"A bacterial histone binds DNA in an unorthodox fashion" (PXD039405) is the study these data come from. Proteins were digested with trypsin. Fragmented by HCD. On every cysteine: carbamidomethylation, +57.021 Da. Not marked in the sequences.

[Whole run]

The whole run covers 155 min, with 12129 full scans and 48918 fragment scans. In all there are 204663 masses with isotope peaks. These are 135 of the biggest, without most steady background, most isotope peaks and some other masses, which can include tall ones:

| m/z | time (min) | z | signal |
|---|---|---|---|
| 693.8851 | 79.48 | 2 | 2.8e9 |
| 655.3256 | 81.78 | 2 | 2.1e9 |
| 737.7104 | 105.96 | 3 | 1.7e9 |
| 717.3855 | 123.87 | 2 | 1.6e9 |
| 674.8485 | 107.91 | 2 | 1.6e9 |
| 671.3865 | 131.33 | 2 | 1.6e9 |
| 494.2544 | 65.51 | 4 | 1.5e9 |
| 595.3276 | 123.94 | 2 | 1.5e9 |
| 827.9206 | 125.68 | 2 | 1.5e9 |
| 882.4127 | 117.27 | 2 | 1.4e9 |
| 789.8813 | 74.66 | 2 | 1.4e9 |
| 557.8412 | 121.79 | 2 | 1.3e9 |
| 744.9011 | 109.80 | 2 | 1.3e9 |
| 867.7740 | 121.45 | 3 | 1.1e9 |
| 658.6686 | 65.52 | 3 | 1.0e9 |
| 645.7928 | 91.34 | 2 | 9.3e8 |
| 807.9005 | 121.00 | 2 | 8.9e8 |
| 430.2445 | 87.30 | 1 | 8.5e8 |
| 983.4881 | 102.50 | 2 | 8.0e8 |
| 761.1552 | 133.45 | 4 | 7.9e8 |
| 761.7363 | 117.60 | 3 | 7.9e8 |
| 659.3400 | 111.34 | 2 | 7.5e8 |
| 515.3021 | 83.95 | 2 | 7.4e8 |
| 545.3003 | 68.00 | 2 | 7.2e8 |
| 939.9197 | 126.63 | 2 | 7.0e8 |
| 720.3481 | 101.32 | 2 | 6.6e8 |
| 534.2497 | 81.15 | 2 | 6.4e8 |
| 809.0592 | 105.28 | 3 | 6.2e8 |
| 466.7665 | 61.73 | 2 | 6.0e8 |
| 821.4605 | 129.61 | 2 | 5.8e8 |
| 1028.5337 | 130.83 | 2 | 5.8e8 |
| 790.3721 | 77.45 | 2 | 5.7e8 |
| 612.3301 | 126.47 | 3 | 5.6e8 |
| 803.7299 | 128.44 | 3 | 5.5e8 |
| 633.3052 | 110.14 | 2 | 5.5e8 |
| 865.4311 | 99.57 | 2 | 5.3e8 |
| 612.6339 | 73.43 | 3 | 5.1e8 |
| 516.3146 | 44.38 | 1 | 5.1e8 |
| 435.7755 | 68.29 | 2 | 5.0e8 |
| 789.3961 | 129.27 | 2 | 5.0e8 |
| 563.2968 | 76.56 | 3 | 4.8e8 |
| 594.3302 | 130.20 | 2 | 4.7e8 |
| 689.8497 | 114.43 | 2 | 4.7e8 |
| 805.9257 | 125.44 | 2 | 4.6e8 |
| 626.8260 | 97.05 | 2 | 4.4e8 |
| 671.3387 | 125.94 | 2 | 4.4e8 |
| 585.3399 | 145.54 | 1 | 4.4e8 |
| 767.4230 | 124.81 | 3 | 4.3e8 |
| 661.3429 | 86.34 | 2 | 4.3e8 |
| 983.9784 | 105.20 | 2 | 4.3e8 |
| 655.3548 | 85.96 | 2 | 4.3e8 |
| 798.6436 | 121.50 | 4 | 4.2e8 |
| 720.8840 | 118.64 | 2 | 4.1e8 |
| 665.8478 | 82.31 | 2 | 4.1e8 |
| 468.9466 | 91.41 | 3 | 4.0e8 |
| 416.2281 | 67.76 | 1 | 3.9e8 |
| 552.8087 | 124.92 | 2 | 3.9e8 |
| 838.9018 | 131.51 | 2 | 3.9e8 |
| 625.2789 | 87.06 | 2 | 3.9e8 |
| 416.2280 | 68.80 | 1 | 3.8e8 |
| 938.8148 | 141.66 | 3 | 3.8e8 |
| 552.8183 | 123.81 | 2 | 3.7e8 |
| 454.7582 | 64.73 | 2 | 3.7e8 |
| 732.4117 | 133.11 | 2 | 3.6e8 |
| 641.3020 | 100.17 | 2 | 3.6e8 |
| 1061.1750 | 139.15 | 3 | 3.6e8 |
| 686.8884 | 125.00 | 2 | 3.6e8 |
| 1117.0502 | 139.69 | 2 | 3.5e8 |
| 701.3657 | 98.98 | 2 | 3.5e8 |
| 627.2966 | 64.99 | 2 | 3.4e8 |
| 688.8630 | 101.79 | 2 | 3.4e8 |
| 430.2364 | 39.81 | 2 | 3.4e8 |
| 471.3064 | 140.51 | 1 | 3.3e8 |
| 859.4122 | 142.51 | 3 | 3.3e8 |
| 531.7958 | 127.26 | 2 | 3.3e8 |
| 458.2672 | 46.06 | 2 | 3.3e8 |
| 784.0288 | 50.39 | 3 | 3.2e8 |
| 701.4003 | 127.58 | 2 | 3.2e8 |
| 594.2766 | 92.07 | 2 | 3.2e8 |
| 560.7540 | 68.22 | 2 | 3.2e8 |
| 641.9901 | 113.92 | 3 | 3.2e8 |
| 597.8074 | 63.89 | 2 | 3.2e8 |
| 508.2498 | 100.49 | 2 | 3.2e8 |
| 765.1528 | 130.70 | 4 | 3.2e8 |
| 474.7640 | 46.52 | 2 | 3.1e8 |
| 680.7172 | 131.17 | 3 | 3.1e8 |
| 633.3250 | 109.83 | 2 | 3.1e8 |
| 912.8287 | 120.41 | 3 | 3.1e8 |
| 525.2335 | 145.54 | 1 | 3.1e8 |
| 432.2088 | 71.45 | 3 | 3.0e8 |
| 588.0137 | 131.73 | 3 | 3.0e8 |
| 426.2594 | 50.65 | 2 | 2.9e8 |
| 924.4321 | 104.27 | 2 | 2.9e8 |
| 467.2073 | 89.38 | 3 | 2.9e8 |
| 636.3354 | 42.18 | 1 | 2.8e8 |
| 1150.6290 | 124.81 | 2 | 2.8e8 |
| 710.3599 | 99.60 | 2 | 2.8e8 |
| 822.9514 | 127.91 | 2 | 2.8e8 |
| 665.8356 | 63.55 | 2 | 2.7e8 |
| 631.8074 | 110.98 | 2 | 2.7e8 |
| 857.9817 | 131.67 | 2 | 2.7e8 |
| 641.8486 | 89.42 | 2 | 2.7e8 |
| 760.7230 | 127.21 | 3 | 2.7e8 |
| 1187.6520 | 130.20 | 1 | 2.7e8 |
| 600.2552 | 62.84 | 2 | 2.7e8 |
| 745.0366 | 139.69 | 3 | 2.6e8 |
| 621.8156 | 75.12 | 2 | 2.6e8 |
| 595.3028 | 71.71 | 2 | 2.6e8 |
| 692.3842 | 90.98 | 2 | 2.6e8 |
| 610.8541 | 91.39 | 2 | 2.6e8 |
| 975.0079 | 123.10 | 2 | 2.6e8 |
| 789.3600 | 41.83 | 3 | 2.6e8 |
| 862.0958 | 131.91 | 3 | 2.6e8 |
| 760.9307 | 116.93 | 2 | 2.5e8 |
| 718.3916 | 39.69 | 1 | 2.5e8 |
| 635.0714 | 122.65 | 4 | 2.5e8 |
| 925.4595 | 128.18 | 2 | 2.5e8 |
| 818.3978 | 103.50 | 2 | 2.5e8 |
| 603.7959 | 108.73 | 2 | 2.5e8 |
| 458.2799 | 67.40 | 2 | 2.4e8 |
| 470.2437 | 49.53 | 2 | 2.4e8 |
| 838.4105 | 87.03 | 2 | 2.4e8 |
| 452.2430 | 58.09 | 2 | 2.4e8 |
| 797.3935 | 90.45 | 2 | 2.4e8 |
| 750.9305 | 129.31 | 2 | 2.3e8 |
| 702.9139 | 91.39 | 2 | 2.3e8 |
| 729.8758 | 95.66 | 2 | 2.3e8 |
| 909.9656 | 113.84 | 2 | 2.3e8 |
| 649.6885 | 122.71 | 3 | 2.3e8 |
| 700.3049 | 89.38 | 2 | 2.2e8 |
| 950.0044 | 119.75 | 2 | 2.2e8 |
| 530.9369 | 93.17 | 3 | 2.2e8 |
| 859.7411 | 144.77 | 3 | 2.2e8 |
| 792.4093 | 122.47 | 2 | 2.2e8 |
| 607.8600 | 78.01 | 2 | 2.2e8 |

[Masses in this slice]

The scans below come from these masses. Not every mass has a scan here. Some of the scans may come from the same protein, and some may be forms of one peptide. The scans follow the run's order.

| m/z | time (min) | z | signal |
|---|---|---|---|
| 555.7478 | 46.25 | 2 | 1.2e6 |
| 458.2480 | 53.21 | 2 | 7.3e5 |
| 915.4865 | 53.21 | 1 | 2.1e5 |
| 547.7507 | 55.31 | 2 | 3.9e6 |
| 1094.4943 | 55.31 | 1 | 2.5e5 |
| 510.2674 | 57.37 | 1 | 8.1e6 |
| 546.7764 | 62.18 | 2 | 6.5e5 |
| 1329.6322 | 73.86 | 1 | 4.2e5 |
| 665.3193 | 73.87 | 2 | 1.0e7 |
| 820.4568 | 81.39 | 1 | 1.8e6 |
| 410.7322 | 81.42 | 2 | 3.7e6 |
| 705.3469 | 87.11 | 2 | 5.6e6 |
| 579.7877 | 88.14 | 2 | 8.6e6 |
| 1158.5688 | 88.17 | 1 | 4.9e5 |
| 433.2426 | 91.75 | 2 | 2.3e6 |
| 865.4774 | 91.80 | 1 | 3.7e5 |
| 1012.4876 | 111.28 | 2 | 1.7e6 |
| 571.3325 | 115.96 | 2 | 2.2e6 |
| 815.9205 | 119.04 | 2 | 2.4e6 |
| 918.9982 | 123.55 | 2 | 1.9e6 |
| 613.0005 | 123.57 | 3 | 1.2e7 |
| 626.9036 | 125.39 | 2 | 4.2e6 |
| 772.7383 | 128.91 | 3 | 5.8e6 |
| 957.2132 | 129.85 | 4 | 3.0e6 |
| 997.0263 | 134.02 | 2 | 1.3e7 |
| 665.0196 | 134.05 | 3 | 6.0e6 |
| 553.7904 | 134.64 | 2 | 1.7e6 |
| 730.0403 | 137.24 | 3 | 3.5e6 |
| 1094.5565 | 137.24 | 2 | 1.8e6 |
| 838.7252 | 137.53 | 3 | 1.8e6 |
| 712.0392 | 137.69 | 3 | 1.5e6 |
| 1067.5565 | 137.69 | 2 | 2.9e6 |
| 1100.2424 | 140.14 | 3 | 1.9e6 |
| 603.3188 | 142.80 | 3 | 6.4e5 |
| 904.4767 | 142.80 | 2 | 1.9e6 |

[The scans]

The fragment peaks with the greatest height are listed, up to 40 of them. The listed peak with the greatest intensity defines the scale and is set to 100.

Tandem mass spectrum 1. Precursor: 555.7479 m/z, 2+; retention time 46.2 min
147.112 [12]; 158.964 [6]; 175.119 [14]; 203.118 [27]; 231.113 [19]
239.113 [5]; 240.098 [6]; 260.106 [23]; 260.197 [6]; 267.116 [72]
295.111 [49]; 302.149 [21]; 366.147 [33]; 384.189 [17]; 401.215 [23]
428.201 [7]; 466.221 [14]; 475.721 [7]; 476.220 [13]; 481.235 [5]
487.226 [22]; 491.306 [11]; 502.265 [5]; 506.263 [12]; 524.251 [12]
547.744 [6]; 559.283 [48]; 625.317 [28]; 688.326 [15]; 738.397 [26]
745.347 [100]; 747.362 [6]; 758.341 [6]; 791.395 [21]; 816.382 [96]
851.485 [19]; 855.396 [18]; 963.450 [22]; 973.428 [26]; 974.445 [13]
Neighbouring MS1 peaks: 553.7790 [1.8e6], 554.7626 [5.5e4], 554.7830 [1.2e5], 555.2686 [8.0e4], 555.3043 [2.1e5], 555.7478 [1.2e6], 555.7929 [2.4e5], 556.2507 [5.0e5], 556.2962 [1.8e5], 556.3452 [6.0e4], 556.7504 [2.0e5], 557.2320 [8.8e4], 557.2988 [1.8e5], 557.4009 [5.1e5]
Putative peptide: M(+15.99)FAGEGTPER
P(correct): 0.99
From: Fused isobutyryl-CoA mutase (icmF, Q6MLZ8)
Labelled peaks: 175.12 y1; 231.11 b2-CH4SO; 267.12 a2; 295.11 b2; 302.15 b3-CH4SO; 366.15 b3; 384.19 y3-NH3; 401.22 y3; 502.27 y4; 559.28 y5; 688.33 y6; 745.35 y7; 816.38 y8; 963.45 y9

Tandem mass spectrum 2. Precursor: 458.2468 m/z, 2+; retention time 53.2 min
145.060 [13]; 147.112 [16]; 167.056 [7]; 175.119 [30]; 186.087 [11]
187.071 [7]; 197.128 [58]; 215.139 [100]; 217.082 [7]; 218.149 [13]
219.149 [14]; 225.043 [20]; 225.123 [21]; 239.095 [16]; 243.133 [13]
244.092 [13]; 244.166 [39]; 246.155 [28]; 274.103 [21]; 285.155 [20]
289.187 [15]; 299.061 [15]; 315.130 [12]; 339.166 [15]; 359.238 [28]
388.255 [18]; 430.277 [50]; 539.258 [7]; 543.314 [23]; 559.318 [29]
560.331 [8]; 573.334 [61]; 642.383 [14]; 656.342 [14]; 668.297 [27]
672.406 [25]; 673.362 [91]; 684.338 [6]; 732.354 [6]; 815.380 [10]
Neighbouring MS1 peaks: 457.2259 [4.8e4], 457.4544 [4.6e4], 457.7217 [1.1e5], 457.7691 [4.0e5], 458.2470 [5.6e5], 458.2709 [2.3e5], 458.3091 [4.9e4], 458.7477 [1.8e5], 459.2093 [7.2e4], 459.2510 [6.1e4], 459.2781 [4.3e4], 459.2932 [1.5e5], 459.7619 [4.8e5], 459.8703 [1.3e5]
Putative peptide: EINEALAR
P(correct): 0.95
From: Isopentenyl-diphosphate delta-isomerase (fni, Q6MMK2)
Labelled peaks: 175.12 y1; 215.14 a2; 225.12 b2-H2O; 243.13 b2; 244.09 NE internal; 246.16 y2; 315.13 NEA internal; 339.17 b3-H2O; 359.24 y3; 430.28 y4; 559.32 y5; 656.34 y6-NH3; 673.36 y6

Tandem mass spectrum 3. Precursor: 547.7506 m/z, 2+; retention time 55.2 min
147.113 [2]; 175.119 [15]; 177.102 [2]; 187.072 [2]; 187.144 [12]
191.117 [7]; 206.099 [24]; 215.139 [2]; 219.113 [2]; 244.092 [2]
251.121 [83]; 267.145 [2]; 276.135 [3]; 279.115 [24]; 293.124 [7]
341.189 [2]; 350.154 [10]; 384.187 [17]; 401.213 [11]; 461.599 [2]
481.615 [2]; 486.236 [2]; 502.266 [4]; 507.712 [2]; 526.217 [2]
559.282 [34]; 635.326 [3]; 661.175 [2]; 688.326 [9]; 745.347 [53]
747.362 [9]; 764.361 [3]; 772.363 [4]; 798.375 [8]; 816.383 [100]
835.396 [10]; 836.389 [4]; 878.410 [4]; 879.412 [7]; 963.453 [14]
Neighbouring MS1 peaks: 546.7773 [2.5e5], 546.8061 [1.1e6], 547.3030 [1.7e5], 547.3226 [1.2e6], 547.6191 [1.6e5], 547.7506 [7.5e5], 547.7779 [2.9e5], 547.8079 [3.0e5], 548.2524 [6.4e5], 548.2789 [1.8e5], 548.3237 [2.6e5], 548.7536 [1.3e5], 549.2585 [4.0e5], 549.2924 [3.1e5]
Relative to scan 1, the neutral mass is about 15.99 Da lighter. Recurring here: scan 1's y1, y3, y4, y5, y6, y7, y8 and y9. Moved by the same mass: that scan's b2 to 279.12, b3 to 350.15.
Putative peptide: MFAGEGTPER
P(correct): 0.99
From: Fused isobutyryl-CoA mutase (icmF, Q6MLZ8)
Labelled peaks: 175.12 y1; 187.07 GE internal; 191.12 FA-CO internal; 219.11 FA internal; 244.09 GEG internal; 251.12 a2; 276.14 FAG internal; 279.12 b2; 350.15 b3; 384.19 y3-NH3; 401.21 y3; 502.27 y4; 559.28 y5; 688.33 y6; 745.35 y7; 798.38 y8-H2O; 816.38 y8; 963.45 y9

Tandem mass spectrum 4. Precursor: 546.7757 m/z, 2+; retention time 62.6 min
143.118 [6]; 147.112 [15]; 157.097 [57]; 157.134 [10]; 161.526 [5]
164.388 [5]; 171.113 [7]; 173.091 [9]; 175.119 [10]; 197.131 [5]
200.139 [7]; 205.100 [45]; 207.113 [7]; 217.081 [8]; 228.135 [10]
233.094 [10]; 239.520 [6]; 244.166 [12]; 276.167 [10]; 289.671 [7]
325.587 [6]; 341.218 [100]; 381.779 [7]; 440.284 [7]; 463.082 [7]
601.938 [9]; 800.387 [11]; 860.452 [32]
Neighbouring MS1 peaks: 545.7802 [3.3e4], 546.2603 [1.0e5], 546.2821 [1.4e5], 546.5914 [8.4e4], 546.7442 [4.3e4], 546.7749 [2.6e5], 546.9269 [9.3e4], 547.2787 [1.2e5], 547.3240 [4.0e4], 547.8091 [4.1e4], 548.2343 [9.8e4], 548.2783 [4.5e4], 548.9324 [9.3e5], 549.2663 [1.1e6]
Putative peptide: TMAADYVPPK
P(correct): 0.98
From: Fused isobutyryl-CoA mutase (icmF, Q6MLZ8)
Labelled peaks: 147.11 y1; 205.10 a2; 233.09 b2; 244.17 y2; 341.22 y3; 440.28 y4; 860.45 y8

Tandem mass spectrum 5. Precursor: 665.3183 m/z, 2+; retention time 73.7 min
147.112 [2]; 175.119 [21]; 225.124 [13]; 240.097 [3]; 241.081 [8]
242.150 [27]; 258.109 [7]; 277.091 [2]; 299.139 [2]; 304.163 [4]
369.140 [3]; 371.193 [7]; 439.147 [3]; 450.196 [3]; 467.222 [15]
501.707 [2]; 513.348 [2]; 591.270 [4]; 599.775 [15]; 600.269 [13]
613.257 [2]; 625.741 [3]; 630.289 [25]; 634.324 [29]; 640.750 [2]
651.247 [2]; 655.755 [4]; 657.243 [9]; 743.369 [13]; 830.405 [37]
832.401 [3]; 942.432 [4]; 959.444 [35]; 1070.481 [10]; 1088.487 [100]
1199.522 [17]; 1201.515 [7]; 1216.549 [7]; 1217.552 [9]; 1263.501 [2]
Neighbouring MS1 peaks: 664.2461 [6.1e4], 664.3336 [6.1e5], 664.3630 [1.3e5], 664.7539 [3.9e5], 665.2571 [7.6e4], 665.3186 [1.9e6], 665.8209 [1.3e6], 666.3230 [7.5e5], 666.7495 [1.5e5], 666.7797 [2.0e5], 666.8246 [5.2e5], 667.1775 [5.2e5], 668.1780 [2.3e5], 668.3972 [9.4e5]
Putative peptide: IQEESLYYER
P(correct): 0.99
From: Fused isobutyryl-CoA mutase (icmF, Q6MLZ8)
Labelled peaks: 175.12 y1; 225.12 b2-NH3; 240.10 QE-H2O internal; 242.15 b2; 258.11 QE internal; 304.16 y2; 371.19 b3; 450.20 y3-NH3; 467.22 y3; 599.78 y9-H2O 2+; 600.27 y9-NH3 2+; 613.26 y4-NH3; 630.29 y4; 743.37 y5; 830.41 y6; 942.43 y7-NH3; 959.44 y7; 1070.48 y8-H2O; 1088.49 y8; 1199.52 y9-NH3; 1216.55 y9; 1217.55 y9 isotope

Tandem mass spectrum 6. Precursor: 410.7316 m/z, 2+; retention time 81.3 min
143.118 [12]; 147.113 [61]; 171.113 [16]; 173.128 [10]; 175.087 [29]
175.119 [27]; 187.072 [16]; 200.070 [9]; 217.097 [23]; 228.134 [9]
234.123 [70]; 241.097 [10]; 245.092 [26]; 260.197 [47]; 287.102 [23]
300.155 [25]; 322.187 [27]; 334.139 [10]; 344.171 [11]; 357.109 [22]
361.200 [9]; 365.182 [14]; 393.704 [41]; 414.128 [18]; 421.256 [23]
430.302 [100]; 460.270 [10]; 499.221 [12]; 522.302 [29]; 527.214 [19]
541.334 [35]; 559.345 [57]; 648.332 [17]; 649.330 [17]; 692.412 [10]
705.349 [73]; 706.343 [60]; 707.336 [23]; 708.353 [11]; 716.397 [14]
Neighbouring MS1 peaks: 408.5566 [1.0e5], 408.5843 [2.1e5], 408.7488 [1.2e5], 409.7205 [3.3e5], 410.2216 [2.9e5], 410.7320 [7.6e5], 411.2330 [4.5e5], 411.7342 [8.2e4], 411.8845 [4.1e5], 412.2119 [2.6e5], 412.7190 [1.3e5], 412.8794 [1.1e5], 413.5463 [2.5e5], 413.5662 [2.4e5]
Putative peptide: NFEGLIK
P(correct): 0.95
From: Fused isobutyryl-CoA mutase (icmF, Q6MLZ8)
Labelled peaks: 147.11 y1; 234.12 a2; 245.09 b2-NH3; 260.20 y2; 300.16 EGL internal; 334.14 FEG internal; 430.30 y4; 541.33 y5-H2O; 559.35 y5
Probable second peptide in the scan: LGGMVWR (2+, m/z 409.72): 171.11 b2; 175.12 y1; 228.13 b3; 361.20 y2; 460.27 y3; 648.33 y5; 705.35 y6

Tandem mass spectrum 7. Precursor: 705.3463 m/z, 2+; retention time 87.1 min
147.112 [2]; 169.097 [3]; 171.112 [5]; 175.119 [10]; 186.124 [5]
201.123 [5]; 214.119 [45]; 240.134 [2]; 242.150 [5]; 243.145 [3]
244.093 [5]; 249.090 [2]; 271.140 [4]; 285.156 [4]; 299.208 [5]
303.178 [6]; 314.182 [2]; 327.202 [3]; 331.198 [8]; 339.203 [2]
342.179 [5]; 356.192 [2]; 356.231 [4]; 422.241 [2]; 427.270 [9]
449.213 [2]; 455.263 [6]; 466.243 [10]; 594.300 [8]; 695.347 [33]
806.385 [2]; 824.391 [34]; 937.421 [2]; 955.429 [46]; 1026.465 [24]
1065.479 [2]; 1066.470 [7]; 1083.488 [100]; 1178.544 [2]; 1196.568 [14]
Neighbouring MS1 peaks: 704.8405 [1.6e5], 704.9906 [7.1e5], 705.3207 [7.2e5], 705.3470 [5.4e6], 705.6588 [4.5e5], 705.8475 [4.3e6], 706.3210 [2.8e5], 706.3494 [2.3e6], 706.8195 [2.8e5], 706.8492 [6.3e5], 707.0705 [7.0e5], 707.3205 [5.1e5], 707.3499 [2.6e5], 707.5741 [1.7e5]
Putative peptide: GGVLGAMETQYQR
P(correct): 0.99
From: Fused isobutyryl-CoA mutase (icmF, Q6MLZ8)
Labelled peaks: 171.11 LG internal; 175.12 y1; 186.12 a3; 214.12 b3; 242.15 LGA internal; 299.21 a4; 303.18 y2; 327.20 b4; 427.27 a6; 449.21 y3-NH3; 455.26 b6; 466.24 y3; 594.30 y4; 695.35 y5; 806.39 y6-H2O; 824.39 y6; 937.42 y7-H2O; 955.43 y7; 1026.47 y8; 1065.48 y9-H2O; 1066.47 y9-NH3; 1083.49 y9; 1196.57 y10

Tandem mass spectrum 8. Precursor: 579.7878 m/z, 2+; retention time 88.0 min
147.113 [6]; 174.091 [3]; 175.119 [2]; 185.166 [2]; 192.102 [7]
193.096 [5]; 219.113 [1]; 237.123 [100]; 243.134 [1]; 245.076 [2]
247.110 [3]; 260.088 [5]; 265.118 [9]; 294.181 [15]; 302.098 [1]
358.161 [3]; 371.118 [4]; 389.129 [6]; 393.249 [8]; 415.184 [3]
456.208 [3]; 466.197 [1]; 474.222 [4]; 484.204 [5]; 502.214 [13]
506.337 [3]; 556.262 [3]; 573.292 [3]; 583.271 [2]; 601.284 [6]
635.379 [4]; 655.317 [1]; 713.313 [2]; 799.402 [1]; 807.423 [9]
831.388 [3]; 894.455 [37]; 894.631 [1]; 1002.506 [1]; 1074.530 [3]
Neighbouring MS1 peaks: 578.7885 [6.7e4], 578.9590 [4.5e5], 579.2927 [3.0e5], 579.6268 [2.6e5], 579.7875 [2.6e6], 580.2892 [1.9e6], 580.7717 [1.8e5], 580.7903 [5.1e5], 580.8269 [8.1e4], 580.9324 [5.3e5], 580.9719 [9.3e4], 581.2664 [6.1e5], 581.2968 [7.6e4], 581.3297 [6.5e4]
Putative peptide: TYSGDELVFK
P(correct): 0.99
From: Fused isobutyryl-CoA mutase (icmF, Q6MLZ8)
Labelled peaks: 147.11 y1; 237.12 a2; 243.13 EL internal; 245.08 DE internal; 247.11 b2-H2O; 260.09 SGD internal; 265.12 b2; 294.18 y2; 302.10 GDE internal; 358.16 DEL internal; 389.13 SGDE internal; 393.25 y3; 415.18 GDEL internal; 506.34 y4; 635.38 y5; 807.42 y7; 894.46 y8

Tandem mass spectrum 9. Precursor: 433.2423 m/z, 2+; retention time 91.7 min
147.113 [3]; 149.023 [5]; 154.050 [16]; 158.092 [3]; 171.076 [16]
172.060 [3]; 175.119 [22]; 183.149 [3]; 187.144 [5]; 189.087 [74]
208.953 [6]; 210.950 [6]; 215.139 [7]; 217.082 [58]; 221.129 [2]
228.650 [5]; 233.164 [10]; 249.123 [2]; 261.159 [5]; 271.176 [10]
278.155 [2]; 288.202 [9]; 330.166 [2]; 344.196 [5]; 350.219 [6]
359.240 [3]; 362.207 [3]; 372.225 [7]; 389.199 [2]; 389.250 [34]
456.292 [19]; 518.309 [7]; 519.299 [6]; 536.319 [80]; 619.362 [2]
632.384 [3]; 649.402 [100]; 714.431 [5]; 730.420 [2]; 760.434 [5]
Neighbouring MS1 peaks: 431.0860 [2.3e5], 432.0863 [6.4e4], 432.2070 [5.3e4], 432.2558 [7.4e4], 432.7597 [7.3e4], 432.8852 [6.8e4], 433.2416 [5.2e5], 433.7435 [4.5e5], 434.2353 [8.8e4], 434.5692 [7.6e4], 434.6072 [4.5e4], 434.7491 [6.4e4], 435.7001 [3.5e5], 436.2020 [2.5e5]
Putative peptide: SELFTLR
P(correct): 0.99
From: Lipoprotein (Bd0227, Q6MR71)
Labelled peaks: 158.09 y1-NH3; 175.12 y1; 187.14 TL-CO internal; 189.09 a2; 215.14 TL internal; 217.08 b2; 221.13 FT-CO internal; 233.16 LF-CO internal; 249.12 FT internal; 261.16 LF internal; 271.18 y2-NH3; 288.20 y2; 330.17 b3; 344.20 LFT-H2O internal; 362.21 LFT internal; 372.23 y3-NH3; 389.25 y3; 518.31 y4-H2O; 536.32 y4; 649.40 y5; 760.43 y6-H2O

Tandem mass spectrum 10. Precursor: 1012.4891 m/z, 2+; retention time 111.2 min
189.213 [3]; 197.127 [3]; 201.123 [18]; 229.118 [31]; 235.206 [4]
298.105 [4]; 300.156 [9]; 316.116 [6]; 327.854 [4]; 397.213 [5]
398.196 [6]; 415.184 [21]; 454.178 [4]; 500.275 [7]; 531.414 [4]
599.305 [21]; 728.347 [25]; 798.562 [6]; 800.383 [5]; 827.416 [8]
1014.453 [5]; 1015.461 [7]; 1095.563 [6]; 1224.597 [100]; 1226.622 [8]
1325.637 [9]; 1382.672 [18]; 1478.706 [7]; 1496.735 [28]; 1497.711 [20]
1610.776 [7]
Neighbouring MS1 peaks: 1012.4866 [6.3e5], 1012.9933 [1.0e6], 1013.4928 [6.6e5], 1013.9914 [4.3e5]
Putative peptide: VEADLSSEFTAEELDQLK
P(correct): 0.60
From: Fused isobutyryl-CoA mutase (icmF, Q6MLZ8), if the peptide is right
Labelled peaks: 201.12 a2; 229.12 b2; 298.11 EAD-H2O internal; 300.16 b3; 316.12 EAD internal; 415.18 b4; 1478.71 y13-H2O; 1496.74 y13

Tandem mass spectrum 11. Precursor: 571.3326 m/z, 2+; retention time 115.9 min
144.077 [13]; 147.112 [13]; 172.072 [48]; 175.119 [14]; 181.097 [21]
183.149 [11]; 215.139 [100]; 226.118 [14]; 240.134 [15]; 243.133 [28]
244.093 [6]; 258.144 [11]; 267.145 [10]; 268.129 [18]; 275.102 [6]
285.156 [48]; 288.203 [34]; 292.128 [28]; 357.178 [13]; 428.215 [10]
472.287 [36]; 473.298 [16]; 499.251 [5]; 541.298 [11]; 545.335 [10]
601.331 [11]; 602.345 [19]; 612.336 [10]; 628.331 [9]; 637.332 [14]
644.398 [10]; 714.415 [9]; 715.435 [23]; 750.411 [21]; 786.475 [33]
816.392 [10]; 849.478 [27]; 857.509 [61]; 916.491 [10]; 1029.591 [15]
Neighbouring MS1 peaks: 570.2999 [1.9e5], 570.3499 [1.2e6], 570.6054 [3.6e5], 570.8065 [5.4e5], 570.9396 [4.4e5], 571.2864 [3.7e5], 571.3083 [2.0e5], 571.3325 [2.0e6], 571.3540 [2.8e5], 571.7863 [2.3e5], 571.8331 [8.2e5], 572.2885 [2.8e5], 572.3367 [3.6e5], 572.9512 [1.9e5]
Putative peptide: NGLAAIENLVK
P(correct): 0.99
From: Isopentenyl-diphosphate delta-isomerase (fni, Q6MMK2)
Labelled peaks: 144.08 a2; 147.11 y1; 172.07 b2; 267.15 b3-H2O; 268.13 b3-NH3; 285.16 b3; 357.18 IEN internal; 428.22 AIEN internal; 602.35 y5; 715.44 y6; 786.48 y7; 857.51 y8

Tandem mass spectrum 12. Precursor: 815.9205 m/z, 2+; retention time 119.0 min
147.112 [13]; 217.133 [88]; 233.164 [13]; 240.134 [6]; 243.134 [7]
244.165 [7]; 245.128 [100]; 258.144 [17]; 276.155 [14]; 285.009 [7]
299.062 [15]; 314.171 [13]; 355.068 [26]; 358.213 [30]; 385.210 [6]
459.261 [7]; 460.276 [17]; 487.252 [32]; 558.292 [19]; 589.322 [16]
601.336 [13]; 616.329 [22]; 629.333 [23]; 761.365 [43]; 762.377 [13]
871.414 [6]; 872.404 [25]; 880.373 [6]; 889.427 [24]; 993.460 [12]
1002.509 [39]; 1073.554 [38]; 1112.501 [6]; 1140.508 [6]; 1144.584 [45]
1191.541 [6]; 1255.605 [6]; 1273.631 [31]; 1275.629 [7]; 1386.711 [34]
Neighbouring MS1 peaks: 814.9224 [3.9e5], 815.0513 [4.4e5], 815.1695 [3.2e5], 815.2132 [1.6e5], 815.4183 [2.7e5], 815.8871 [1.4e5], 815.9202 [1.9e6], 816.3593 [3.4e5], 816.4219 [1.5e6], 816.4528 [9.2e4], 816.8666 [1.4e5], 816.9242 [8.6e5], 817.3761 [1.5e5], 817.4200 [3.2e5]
Putative peptide: PFLEAALQGDEALEK
P(correct): 0.99
From: Isopentenyl-diphosphate delta-isomerase (fni, Q6MMK2)
Labelled peaks: 147.11 y1; 217.13 a2; 243.13 LE internal; 245.13 b2; 258.14 y2-H2O; 276.16 y2; 314.17 LEA internal; 358.21 b3; 385.21 LEAA internal; 459.26 a4; 460.28 y4; 487.25 b4; 558.29 b5; 589.32 y5; 601.34 a6; 629.33 b6; 761.37 y7; 871.41 y8-H2O; 872.40 y8-NH3; 889.43 y8; 1002.51 y9; 1073.55 y10; 1144.58 y11; 1255.61 y12-H2O; 1273.63 y12; 1386.71 y13

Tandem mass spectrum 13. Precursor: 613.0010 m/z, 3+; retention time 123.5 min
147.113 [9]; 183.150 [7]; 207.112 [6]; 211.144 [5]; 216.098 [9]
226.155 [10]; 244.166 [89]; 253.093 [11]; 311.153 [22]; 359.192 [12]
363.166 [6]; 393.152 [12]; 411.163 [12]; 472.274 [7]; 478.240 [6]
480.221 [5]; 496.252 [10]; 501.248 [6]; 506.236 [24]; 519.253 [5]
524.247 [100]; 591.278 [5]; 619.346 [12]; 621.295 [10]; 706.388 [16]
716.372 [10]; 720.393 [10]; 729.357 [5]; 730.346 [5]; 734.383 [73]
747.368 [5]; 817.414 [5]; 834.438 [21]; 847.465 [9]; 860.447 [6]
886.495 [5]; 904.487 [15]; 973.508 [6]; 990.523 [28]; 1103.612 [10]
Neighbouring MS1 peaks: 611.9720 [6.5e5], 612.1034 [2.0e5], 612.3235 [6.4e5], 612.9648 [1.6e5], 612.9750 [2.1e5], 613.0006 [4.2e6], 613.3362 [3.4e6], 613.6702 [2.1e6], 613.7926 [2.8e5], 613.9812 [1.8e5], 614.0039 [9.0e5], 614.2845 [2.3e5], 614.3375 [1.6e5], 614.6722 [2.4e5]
Putative peptide: HDGTLPIIGVNTFIDPK
P(correct): 0.99
From: Fused isobutyryl-CoA mutase (icmF, Q6MLZ8)
Labelled peaks: 147.11 y1; 183.15 LP-CO internal; 211.14 LP internal; 216.10 NT internal; 226.16 y2-H2O; 244.17 y2; 253.09 b2; 311.15 b6 2+; 359.19 y3; 363.17 NTF internal; 393.15 b4-H2O; 411.16 b4; 472.27 y4; 496.25 a5; 506.24 b5-H2O; 524.25 b5; 619.35 y5; 621.30 b6; 706.39 a7; 716.37 b7-H2O; 720.39 y6; 734.38 b7; 817.41 y7-NH3; 834.44 y7; 847.47 b8; 904.49 b9; 973.51 y9-NH3; 990.52 y9; 1103.61 y10

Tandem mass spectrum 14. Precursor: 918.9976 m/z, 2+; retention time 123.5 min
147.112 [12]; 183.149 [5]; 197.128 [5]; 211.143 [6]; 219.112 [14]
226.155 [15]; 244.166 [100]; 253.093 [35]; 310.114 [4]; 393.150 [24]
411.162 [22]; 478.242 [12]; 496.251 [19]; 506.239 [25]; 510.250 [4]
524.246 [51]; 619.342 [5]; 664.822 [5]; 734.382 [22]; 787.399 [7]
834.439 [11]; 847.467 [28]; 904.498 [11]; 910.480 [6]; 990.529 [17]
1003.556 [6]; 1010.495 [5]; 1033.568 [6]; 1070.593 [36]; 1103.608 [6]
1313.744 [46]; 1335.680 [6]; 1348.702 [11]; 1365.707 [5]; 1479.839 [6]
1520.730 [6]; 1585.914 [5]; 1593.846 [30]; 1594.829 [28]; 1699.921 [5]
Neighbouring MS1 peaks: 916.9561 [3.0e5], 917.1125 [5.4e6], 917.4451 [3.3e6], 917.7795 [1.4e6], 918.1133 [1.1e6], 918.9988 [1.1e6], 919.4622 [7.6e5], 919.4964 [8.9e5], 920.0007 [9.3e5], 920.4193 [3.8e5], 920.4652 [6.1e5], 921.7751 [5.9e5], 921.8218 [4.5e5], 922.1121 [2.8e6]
The same neutral mass as scan 13, in a different charge state and at about the same time. The peaks in common include that scan's b8, b9, y1, y2, y5, y7, y9 and y10.
Putative peptide: HDGTLPIIGVNTFIDPK
P(correct): 0.99
From: Fused isobutyryl-CoA mutase (icmF, Q6MLZ8)
Labelled peaks: 147.11 y1; 183.15 LP-CO internal; 211.14 LP internal; 226.16 y2-H2O; 244.17 y2; 253.09 b2; 310.11 b3; 393.15 b4-H2O; 411.16 b4; 496.25 a5; 506.24 b5-H2O; 524.25 b5; 619.34 y5; 734.38 b7; 834.44 y7; 847.47 b8; 904.50 b9; 910.48 prec-NH3 2+; 990.53 y9; 1003.56 b10; 1103.61 y10; 1313.74 y12; 1348.70 b13-NH3; 1365.71 b13; 1593.85 b15; 1699.92 y16

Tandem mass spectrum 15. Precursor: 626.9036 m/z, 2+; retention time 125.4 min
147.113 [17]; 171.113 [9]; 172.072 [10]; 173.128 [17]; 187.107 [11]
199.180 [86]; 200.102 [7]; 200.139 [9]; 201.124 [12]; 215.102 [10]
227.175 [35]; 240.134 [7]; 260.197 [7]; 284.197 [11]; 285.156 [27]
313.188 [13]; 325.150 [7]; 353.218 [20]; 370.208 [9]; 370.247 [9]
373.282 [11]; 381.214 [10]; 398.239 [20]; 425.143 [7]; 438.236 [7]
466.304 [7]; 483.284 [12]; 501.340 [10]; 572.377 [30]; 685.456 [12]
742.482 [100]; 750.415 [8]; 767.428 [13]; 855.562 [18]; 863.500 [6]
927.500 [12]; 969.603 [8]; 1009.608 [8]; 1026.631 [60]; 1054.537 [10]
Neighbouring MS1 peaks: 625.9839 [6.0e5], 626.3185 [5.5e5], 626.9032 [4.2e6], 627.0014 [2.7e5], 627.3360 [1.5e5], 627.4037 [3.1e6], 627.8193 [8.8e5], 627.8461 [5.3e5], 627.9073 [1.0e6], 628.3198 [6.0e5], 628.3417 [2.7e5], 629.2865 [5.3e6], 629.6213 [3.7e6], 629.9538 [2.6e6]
Putative peptide: LLGNIGIAQLIK
P(correct): 0.98
From: Isopentenyl-diphosphate delta-isomerase (fni, Q6MMK2)
Labelled peaks: 147.11 y1; 171.11 LG internal; 172.07 GN internal; 199.18 a2; 200.10 AQ internal; 227.18 b2; 260.20 y2; 284.20 b3; 285.16 LGN internal; 313.19 IAQ internal; 370.21 GIAQ internal; 370.25 a4; 373.28 y3; 381.21 b4-NH3; 398.24 b4; 501.34 y4; 572.38 y5; 685.46 y6; 742.48 y7; 855.56 y8; 863.50 b9-NH3; 969.60 y9; 1009.61 y10-NH3; 1026.63 y10

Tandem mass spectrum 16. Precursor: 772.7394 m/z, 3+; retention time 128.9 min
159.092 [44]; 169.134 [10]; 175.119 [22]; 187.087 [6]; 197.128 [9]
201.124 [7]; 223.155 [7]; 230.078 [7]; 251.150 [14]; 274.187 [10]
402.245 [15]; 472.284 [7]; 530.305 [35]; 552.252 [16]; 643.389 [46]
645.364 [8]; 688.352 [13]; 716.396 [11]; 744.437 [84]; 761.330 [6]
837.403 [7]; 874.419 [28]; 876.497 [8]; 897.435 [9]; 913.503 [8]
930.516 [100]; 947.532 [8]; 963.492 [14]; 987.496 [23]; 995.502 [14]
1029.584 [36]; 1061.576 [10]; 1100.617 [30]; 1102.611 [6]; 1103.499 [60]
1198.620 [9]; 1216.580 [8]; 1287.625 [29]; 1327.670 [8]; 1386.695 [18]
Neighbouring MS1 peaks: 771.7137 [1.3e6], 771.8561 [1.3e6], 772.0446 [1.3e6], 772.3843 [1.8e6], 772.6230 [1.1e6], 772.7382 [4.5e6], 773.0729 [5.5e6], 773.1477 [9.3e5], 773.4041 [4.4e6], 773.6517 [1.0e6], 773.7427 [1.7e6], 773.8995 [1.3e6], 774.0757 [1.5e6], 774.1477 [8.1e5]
Putative peptide: KLTESEWNDLAVWTLQQVR
P(correct): 0.99
From: Fused isobutyryl-CoA mutase (icmF, Q6MLZ8)
Labelled peaks: 159.09 immonium W; 175.12 y1; 230.08 ND internal; 274.19 y2; 402.25 y3; 530.31 y4; 552.25 b9 2+; 643.39 y5; 688.35 b6; 744.44 y6; 930.52 y7; 987.50 y16 2+; 1029.58 y8; 1100.62 y9; 1103.50 b9; 1216.58 b10; 1287.63 b11; 1386.70 b12

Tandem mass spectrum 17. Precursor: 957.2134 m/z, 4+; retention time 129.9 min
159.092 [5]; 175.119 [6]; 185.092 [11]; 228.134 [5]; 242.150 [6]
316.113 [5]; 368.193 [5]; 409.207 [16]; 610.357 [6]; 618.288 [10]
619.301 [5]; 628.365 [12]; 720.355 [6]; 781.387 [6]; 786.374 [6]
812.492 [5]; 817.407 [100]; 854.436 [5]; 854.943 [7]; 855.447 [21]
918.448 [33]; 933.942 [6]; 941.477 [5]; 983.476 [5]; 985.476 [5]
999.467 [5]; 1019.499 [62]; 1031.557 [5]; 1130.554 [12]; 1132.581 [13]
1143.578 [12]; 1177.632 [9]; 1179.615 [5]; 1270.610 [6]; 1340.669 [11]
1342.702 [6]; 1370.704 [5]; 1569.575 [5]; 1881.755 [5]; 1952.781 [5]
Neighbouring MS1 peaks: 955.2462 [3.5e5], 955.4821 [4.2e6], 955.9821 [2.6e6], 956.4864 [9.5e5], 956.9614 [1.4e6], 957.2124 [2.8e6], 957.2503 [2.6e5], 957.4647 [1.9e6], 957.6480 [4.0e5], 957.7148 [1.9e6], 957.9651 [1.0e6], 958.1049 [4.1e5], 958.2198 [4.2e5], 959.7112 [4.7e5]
Putative peptide: TTLQALIALYDNCNSLHTNAYDEAITTPTEESVR with an M+1 precursor
P(correct): 0.70
Next best: TTLQALIAIYDNCNSLHTNAYDEAITTPTEESVR with an M+1 precursor (confidence 0.10)
From: Fused isobutyryl-CoA mutase (icmF, Q6MLZ8)
Labelled peaks for the first candidate: 175.12 y1; 185.09 b2-H2O; 242.15 LQ internal; 316.11 DEA internal; 409.21 y7 2+; 610.36 b6-H2O; 619.30 y5; 628.37 b6; 720.36 y6; 812.49 b8; 817.41 y7; 918.45 y8; 1019.50 y9; 1132.58 y10

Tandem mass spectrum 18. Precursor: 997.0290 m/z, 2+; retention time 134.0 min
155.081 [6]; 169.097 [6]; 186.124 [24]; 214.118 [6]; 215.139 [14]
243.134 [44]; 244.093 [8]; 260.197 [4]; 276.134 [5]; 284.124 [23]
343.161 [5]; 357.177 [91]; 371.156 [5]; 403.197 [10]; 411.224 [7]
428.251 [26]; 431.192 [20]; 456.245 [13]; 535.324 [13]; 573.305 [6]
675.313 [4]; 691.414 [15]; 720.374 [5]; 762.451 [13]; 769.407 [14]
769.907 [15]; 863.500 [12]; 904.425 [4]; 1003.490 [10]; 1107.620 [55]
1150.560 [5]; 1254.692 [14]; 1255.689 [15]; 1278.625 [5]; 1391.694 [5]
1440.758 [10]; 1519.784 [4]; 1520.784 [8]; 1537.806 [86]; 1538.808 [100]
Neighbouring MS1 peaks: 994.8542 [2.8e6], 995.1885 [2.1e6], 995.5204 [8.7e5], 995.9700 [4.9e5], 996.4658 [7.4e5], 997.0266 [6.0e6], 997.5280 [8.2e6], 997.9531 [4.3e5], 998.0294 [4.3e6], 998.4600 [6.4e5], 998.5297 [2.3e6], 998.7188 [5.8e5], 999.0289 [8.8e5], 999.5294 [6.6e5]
Putative peptide: LENVPGEFPFTAGVFQLK
P(correct): 0.99
From: Fused isobutyryl-CoA mutase (icmF, Q6MLZ8)
Labelled peaks: 155.08 PG internal; 186.12 NV-CO internal; 214.12 NV internal; 215.14 a2; 243.13 b2; 244.09 EN internal; 260.20 y2; 276.13 FQ internal; 284.12 PGE internal; 343.16 ENV internal; 357.18 b3; 428.25 a4; 431.19 PGEF internal; 456.25 b4; 535.32 y4; 573.31 PFTAGV internal; 675.31 PGEFPF internal; 691.41 y6; 762.45 y7; 769.41 y14 2+; 769.91 y14 2+ isotope; 863.50 y8; 1107.62 y10; 1254.69 y11; 1255.69 y11 isotope; 1440.76 y13; 1519.78 y14-H2O; 1520.78 y14-NH3; 1537.81 y14; 1538.81 y14 isotope

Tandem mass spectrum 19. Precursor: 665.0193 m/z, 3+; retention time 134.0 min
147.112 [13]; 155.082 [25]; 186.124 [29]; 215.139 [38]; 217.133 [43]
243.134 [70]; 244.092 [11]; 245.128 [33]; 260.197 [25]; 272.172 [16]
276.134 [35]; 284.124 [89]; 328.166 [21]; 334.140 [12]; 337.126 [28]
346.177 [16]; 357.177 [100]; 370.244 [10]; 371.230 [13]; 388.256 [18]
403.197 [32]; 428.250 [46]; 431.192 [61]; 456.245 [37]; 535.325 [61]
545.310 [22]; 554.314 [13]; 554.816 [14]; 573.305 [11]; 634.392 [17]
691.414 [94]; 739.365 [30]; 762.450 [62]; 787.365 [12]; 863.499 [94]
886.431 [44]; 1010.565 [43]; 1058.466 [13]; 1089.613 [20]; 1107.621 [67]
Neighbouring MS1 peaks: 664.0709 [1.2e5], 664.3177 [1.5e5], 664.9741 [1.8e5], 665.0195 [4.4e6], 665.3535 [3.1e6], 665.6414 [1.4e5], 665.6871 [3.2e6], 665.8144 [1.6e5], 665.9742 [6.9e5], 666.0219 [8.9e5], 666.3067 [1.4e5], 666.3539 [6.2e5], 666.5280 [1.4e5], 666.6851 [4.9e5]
The same neutral mass as scan 18, in a different charge state and at about the same time. Recurring here: scan 18's b3, b4, y2, y4, y6, y7, y8 and y10.
Putative peptide: LENVPGEFPFTAGVFQLK
P(correct): 0.99
From: Fused isobutyryl-CoA mutase (icmF, Q6MLZ8)
Labelled peaks: 147.11 y1; 155.08 PG internal; 215.14 a2; 217.13 FP-CO internal; 243.13 b2; 244.09 EN internal; 245.13 FP internal; 260.20 y2; 276.13 FQ internal; 284.12 PGE internal; 328.17 PFT-H2O internal; 334.14 GEF internal; 346.18 PFT internal; 357.18 b3; 370.24 y3-H2O; 371.23 y3-NH3; 388.26 y3; 428.25 a4; 431.19 PGEF internal; 456.25 b4; 535.33 y4; 545.31 y10-H2O 2+; 554.31 y10 2+; 554.82 y10 2+ isotope; 573.31 PFTAGV internal; 634.39 y5; 691.41 y6; 739.37 b7; 762.45 y7; 863.50 y8; 886.43 b8; 1010.57 y9; 1089.61 y10-H2O; 1107.62 y10

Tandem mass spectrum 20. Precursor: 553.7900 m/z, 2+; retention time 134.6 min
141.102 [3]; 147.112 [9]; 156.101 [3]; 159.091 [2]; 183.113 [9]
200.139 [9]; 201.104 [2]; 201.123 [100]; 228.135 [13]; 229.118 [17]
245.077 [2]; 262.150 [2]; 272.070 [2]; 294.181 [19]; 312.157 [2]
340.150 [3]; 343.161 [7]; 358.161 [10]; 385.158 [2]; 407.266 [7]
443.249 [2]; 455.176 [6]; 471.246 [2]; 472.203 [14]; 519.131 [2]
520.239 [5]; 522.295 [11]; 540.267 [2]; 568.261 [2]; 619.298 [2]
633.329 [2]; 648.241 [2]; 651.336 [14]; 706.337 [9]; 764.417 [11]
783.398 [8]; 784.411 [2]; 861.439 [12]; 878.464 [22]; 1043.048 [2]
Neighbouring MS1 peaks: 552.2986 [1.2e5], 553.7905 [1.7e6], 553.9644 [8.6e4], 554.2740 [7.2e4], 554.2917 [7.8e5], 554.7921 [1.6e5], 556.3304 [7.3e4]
Putative peptide: DLNLEDIFK
P(correct): 0.99
From: Ribosomal RNA large subunit methyltransferase E (rlmE, A0A150WU98)
Labelled peaks: 147.11 y1; 200.14 LN-CO internal; 201.12 a2; 228.14 LN internal; 229.12 b2; 245.08 ED internal; 294.18 y2; 340.15 LED-H2O internal; 343.16 b3; 358.16 LED internal; 407.27 y3; 471.25 LEDI internal; 472.20 NLED internal; 522.30 y4; 568.26 b5-NH3; 633.33 y5-H2O; 651.34 y5; 764.42 y6; 861.44 y7-NH3; 878.46 y7

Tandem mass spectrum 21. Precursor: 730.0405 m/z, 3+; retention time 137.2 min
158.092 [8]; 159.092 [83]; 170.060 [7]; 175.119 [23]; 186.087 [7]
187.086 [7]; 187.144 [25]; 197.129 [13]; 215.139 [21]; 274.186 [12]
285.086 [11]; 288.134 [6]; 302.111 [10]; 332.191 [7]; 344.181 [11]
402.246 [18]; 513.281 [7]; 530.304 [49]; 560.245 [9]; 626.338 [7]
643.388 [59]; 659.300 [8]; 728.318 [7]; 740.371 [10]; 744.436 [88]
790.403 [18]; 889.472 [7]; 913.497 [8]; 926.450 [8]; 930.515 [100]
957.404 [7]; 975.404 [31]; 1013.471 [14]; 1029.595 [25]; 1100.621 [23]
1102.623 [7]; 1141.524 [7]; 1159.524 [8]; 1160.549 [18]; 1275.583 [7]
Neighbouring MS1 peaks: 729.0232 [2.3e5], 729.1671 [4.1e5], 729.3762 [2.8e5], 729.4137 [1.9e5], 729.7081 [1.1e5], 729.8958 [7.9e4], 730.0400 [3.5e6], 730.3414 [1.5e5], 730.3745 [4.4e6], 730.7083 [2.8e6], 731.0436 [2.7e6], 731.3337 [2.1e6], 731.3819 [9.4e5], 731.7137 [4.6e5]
Relative to scan 16, the neutral mass is about 128.10 Da lighter. Recurring here: scan 16's y1, y2, y3, y4, y5, y6, y7 and y9. Shifted by that mass: that scan's b9 to 975.40 (b8 here), b11 to 1159.52 (b10 here).
Putative peptide: LTESEWNDLAVWTLQQVR
P(correct): 0.99
From: Fused isobutyryl-CoA mutase (icmF, Q6MLZ8)
Labelled peaks: 158.09 y1-NH3; 159.09 immonium W; 175.12 y1; 187.14 a2; 197.13 b2-H2O; 215.14 b2; 274.19 y2; 288.13 WT internal; 344.18 b3; 402.25 y3; 513.28 y4-NH3; 530.30 y4; 643.39 y5; 728.32 b6-H2O; 744.44 y6; 913.50 y7-NH3; 930.52 y7; 975.40 b8; 1100.62 y9; 1141.52 b10-H2O; 1159.52 b10

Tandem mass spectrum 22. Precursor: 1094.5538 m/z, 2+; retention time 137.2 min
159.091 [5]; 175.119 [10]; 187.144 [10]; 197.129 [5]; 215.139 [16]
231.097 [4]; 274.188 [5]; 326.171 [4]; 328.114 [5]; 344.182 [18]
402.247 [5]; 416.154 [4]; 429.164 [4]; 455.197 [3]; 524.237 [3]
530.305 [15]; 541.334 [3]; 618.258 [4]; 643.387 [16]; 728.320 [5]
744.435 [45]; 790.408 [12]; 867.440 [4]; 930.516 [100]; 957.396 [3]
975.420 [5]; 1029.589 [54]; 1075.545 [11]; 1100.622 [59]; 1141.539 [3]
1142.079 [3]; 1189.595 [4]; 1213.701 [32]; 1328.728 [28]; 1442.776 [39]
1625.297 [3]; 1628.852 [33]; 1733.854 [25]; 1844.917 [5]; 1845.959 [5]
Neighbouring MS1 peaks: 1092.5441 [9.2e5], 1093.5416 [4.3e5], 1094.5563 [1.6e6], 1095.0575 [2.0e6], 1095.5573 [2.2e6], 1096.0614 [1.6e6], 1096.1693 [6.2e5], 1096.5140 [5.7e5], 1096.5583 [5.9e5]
Same neutral mass as scan 21, at another charge and at about the same time. Recurring here: scan 21's y1, y2, y3, y4, y5, y6, y7 and y9.
Putative peptide: LTESEWNDLAVWTLQQVR
P(correct): 0.99
From: Fused isobutyryl-CoA mutase (icmF, Q6MLZ8)
Labelled peaks: 159.09 immonium W; 175.12 y1; 187.14 a2; 197.13 b2-H2O; 215.14 b2; 231.10 TE internal; 274.19 y2; 326.17 b3-H2O; 344.18 b3; 402.25 y3; 416.15 WND internal; 530.31 y4; 643.39 y5; 728.32 b6-H2O; 744.44 y6; 930.52 y7; 957.40 b8-H2O; 1029.59 y8; 1100.62 y9; 1213.70 y10; 1328.73 y11; 1442.78 y12; 1628.85 y13; 1844.92 y15

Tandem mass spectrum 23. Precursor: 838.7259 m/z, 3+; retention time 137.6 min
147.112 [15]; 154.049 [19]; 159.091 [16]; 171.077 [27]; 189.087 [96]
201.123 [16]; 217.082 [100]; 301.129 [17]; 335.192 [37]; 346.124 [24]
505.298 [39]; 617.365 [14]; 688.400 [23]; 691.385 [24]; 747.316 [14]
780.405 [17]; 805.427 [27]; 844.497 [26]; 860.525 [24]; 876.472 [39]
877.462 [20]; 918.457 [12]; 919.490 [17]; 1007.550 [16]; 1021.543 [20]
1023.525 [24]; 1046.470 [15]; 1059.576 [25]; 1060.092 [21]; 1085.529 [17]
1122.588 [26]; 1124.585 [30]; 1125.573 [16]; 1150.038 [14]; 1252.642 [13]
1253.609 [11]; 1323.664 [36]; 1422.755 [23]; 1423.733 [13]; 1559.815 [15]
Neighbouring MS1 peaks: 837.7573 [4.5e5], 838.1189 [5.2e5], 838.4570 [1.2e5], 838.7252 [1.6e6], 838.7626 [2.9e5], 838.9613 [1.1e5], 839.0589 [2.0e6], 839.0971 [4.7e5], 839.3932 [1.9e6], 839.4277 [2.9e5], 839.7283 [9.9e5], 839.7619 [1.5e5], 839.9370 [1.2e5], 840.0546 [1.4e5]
Putative peptide: SEESDMLYHVAQTFANWGISTK
P(correct): 0.99
From: Isopentenyl-diphosphate delta-isomerase (fni, Q6MMK2)
Labelled peaks: 147.11 y1; 159.09 y3-H2O 2+; 189.09 a2; 201.12 IS internal; 217.08 b2; 301.13 YH internal; 335.19 y3; 346.12 b3; 505.30 y5; 691.39 y6; 780.41 y14 2+; 805.43 y7; 876.47 y8; 1023.53 y9; 1124.59 y10; 1252.64 y11; 1323.66 y12; 1422.76 y13; 1559.82 y14

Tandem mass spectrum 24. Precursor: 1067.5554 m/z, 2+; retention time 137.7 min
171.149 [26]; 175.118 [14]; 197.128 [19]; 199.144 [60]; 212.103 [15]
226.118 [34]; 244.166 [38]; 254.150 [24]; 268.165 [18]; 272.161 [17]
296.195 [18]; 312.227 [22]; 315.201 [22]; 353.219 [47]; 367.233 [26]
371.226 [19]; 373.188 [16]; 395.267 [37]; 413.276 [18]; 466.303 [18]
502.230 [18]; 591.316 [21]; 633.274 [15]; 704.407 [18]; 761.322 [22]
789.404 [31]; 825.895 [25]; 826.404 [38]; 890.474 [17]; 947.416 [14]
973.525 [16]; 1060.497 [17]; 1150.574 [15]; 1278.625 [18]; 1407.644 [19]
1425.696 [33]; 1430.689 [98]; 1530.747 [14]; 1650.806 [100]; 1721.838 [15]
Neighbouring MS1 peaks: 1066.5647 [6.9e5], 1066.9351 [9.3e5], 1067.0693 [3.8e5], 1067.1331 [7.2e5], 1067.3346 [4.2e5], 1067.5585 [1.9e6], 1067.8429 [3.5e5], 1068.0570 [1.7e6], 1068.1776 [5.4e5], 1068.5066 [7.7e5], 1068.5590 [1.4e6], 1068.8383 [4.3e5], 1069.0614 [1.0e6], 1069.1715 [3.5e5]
Putative peptide: VVITAPQFEMQWLFEAPK
P(correct): 0.99
From: Lipoprotein (Bd0227, Q6MR71)
Labelled peaks: 171.15 a2; 199.14 b2; 226.12 PQ internal; 244.17 y2; 312.23 b3; 315.20 y3; 373.19 PQF internal; 395.27 b4-H2O; 413.28 b4; 466.30 b5-H2O; 502.23 PQFE internal; 591.32 y5; 633.27 PQFEM internal; 704.41 y6; 825.90 y13 2+; 826.40 y13 2+ isotope; 890.47 y7; 1278.63 y10; 1425.70 y11; 1430.69 b12; 1650.81 y13; 1721.84 y14

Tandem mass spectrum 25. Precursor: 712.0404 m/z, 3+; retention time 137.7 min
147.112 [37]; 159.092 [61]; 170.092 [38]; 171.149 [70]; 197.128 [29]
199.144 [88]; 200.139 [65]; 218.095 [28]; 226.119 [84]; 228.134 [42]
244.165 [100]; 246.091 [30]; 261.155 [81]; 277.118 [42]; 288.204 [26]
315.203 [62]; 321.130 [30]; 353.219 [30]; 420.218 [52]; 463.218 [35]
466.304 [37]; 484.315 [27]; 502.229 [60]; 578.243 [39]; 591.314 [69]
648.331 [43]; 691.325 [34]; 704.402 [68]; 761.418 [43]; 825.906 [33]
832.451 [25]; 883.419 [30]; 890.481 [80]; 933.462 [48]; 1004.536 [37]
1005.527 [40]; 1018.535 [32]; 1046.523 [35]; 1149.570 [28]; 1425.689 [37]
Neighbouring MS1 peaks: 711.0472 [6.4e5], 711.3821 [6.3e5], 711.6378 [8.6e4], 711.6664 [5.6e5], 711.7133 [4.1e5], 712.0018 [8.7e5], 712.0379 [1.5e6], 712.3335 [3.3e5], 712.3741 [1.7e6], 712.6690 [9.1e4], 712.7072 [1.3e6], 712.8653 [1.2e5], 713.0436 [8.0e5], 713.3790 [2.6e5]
Same neutral mass as scan 24, at another charge and at about the same time. The peaks in common include that scan's b2, y2, y3, y5, y6, y7, y11 and y13 2+.
Putative peptide: VVITAPQFEMQWLFEAPK
P(correct): 0.99
From: Lipoprotein (Bd0227, Q6MR71)
Labelled peaks: 147.11 y1; 159.09 immonium W; 171.15 a2; 199.14 b2; 226.12 PQ internal; 244.17 y2; 277.12 FE internal; 315.20 y3; 466.30 b5-H2O; 484.32 b5; 502.23 PQFE internal; 591.31 y5; 704.40 y6; 825.91 y13 2+; 890.48 y7; 1018.54 y8; 1149.57 y9; 1425.69 y11
Probable second peptide in the scan: NIEEGGSLTIIATALIDTGSR (3+, m/z 711.05): 228.13 b2; 420.22 y4; 648.33 y6; 761.42 y7; 832.45 y8; 1004.54 y10

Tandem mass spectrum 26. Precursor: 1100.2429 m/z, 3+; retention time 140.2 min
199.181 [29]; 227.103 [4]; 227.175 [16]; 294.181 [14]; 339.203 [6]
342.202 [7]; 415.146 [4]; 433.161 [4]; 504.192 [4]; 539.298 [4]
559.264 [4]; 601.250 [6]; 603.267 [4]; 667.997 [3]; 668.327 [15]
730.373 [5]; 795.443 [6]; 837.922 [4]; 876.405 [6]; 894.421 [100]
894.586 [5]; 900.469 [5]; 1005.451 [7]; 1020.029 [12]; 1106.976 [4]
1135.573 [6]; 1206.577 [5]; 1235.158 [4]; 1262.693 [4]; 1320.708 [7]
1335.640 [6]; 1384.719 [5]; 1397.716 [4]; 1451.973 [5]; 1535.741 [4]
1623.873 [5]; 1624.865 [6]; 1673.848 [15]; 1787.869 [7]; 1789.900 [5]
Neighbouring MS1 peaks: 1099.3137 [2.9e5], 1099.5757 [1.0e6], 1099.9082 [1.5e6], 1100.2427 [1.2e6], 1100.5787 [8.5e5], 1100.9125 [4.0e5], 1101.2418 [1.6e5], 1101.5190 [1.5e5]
Putative peptide: LIDSTEAVALFVHLNPLQEALQPEGTTDFK with an M+2 precursor
P(correct): 0.85
From: Isopentenyl-diphosphate delta-isomerase (fni, Q6MMK2)
Labelled peaks: 199.18 a2; 227.10 PE internal; 227.18 b2; 294.18 y2; 339.20 PLQ internal; 342.20 b3; 601.25 PEGTTD internal; 668.33 y6; 730.37 b7; 876.41 y8-H2O; 894.42 y8; 900.47 b9; 1005.45 y9-NH3; 1135.57 y10; 1206.58 y11; 1335.64 y12; 1623.87 b15; 1624.87 b15 isotope; 1673.85 y15; 1787.87 y16

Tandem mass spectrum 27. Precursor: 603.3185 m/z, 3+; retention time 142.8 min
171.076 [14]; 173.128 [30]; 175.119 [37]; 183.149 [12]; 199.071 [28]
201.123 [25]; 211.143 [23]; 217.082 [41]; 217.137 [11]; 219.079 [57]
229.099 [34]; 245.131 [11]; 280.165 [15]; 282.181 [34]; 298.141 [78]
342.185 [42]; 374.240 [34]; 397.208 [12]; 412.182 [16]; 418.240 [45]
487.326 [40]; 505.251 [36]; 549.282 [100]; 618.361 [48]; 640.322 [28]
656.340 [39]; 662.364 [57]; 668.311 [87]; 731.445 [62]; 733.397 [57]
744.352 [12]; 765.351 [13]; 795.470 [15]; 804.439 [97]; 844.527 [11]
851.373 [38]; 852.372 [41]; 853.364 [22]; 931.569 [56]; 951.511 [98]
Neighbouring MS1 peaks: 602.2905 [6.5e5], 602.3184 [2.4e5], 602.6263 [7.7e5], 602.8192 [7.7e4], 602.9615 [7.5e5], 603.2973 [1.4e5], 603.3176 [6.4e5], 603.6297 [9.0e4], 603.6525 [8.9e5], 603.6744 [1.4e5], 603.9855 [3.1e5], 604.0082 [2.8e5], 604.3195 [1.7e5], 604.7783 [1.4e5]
Putative peptide: DTVLSGGNIFAALMTAAR
P(correct): 0.99
From: Fused isobutyryl-CoA mutase (icmF, Q6MLZ8)
Labelled peaks: 173.13 TV-CO internal; 175.12 y1; 199.07 b2-H2O; 201.12 TV internal; 217.08 b2; 217.14 LM-CO internal; 245.13 LM internal; 298.14 b3-H2O; 418.24 y4; 549.28 y5; 662.36 y6; 733.40 y7; 744.35 b8; 804.44 y8; 951.51 y9

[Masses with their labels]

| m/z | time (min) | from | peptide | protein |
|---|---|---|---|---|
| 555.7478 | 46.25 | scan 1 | M(+15.99)FAGEGTPER | icmF |
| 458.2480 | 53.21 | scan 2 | EINEALAR | fni |
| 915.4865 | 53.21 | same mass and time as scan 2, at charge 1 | EINEALAR | fni |
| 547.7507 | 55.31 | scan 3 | MFAGEGTPER | icmF |
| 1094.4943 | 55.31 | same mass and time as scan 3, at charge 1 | MFAGEGTPER | icmF |
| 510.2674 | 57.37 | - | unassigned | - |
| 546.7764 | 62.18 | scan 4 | TMAADYVPPK | icmF |
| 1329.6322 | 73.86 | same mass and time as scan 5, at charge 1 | IQEESLYYER | icmF |
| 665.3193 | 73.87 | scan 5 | IQEESLYYER | icmF |
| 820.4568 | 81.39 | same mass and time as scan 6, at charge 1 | NFEGLIK | icmF |
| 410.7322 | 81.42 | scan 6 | NFEGLIK | icmF |
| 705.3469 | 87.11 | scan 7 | GGVLGAMETQYQR | icmF |
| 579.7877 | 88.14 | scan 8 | TYSGDELVFK | icmF |
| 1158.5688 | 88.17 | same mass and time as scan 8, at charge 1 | TYSGDELVFK | icmF |
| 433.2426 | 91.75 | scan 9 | SELFTLR | Lipoprotein (Q6MR71) |
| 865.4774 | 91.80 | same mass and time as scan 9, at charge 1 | SELFTLR | Lipoprotein (Q6MR71) |
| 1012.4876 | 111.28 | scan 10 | VEADLSSEFTAEELDQLK (uncertain) | icmF, if the peptide is right |
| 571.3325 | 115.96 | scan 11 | NGLAAIENLVK | fni |
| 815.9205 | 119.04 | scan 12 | PFLEAALQGDEALEK | fni |
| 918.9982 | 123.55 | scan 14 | HDGTLPIIGVNTFIDPK | icmF |
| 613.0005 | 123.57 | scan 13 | HDGTLPIIGVNTFIDPK | icmF |
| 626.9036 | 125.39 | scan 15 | LLGNIGIAQLIK | fni |
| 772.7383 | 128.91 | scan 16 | KLTESEWNDLAVWTLQQVR | icmF |
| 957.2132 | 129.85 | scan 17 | TTLQALIALYDNCNSLHTNAYDEAITTPTEESVR with an M+1 precursor (I or L uncertain) | icmF |
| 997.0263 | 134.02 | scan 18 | LENVPGEFPFTAGVFQLK | icmF |
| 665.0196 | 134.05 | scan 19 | LENVPGEFPFTAGVFQLK | icmF |
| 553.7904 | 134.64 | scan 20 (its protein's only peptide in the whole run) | DLNLEDIFK | rlmE (rests on one peptide) |
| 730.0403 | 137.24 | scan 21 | LTESEWNDLAVWTLQQVR | icmF |
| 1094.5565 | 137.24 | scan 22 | LTESEWNDLAVWTLQQVR | icmF |
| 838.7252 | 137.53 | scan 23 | SEESDMLYHVAQTFANWGISTK | fni |
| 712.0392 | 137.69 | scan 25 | VVITAPQFEMQWLFEAPK | Lipoprotein (Q6MR71) |
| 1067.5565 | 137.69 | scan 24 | VVITAPQFEMQWLFEAPK | Lipoprotein (Q6MR71) |
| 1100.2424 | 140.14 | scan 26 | LIDSTEAVALFVHLNPLQEALQPEGTTDFK with an M+2 precursor | fni |
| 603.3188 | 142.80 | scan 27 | DTVLSGGNIFAALMTAAR | icmF |
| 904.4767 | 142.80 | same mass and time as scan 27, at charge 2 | DTVLSGGNIFAALMTAAR | icmF |

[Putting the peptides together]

- Scans 1, 3, 4, 5, 6, 7, 8, 13, 14, 16, 17, 18, 19, 21, 22 and 27: 12 peptides of Fused isobutyryl-CoA mutase (icmF, Q6MLZ8). These scans cover residues 498-514, 554-571, 580-589, 693-711, 866-899, 949-961, 964-973, 976-1002 and 1040-1057 of its 1079 residues. Scan 10 may belong here too.
- Scans 2, 11, 12, 15, 23 and 26: 6 peptides of Isopentenyl-diphosphate delta-isomerase (fni, Q6MMK2). These scans cover residues 83-90, 129-140, 149-189, 238-259 and 302-316 of its 347 residues.
- Scans 9, 24 and 25: 2 peptides of Lipoprotein (Bd0227, Q6MR71). These scans cover residues 167-184 and 191-197 of its 208 residues.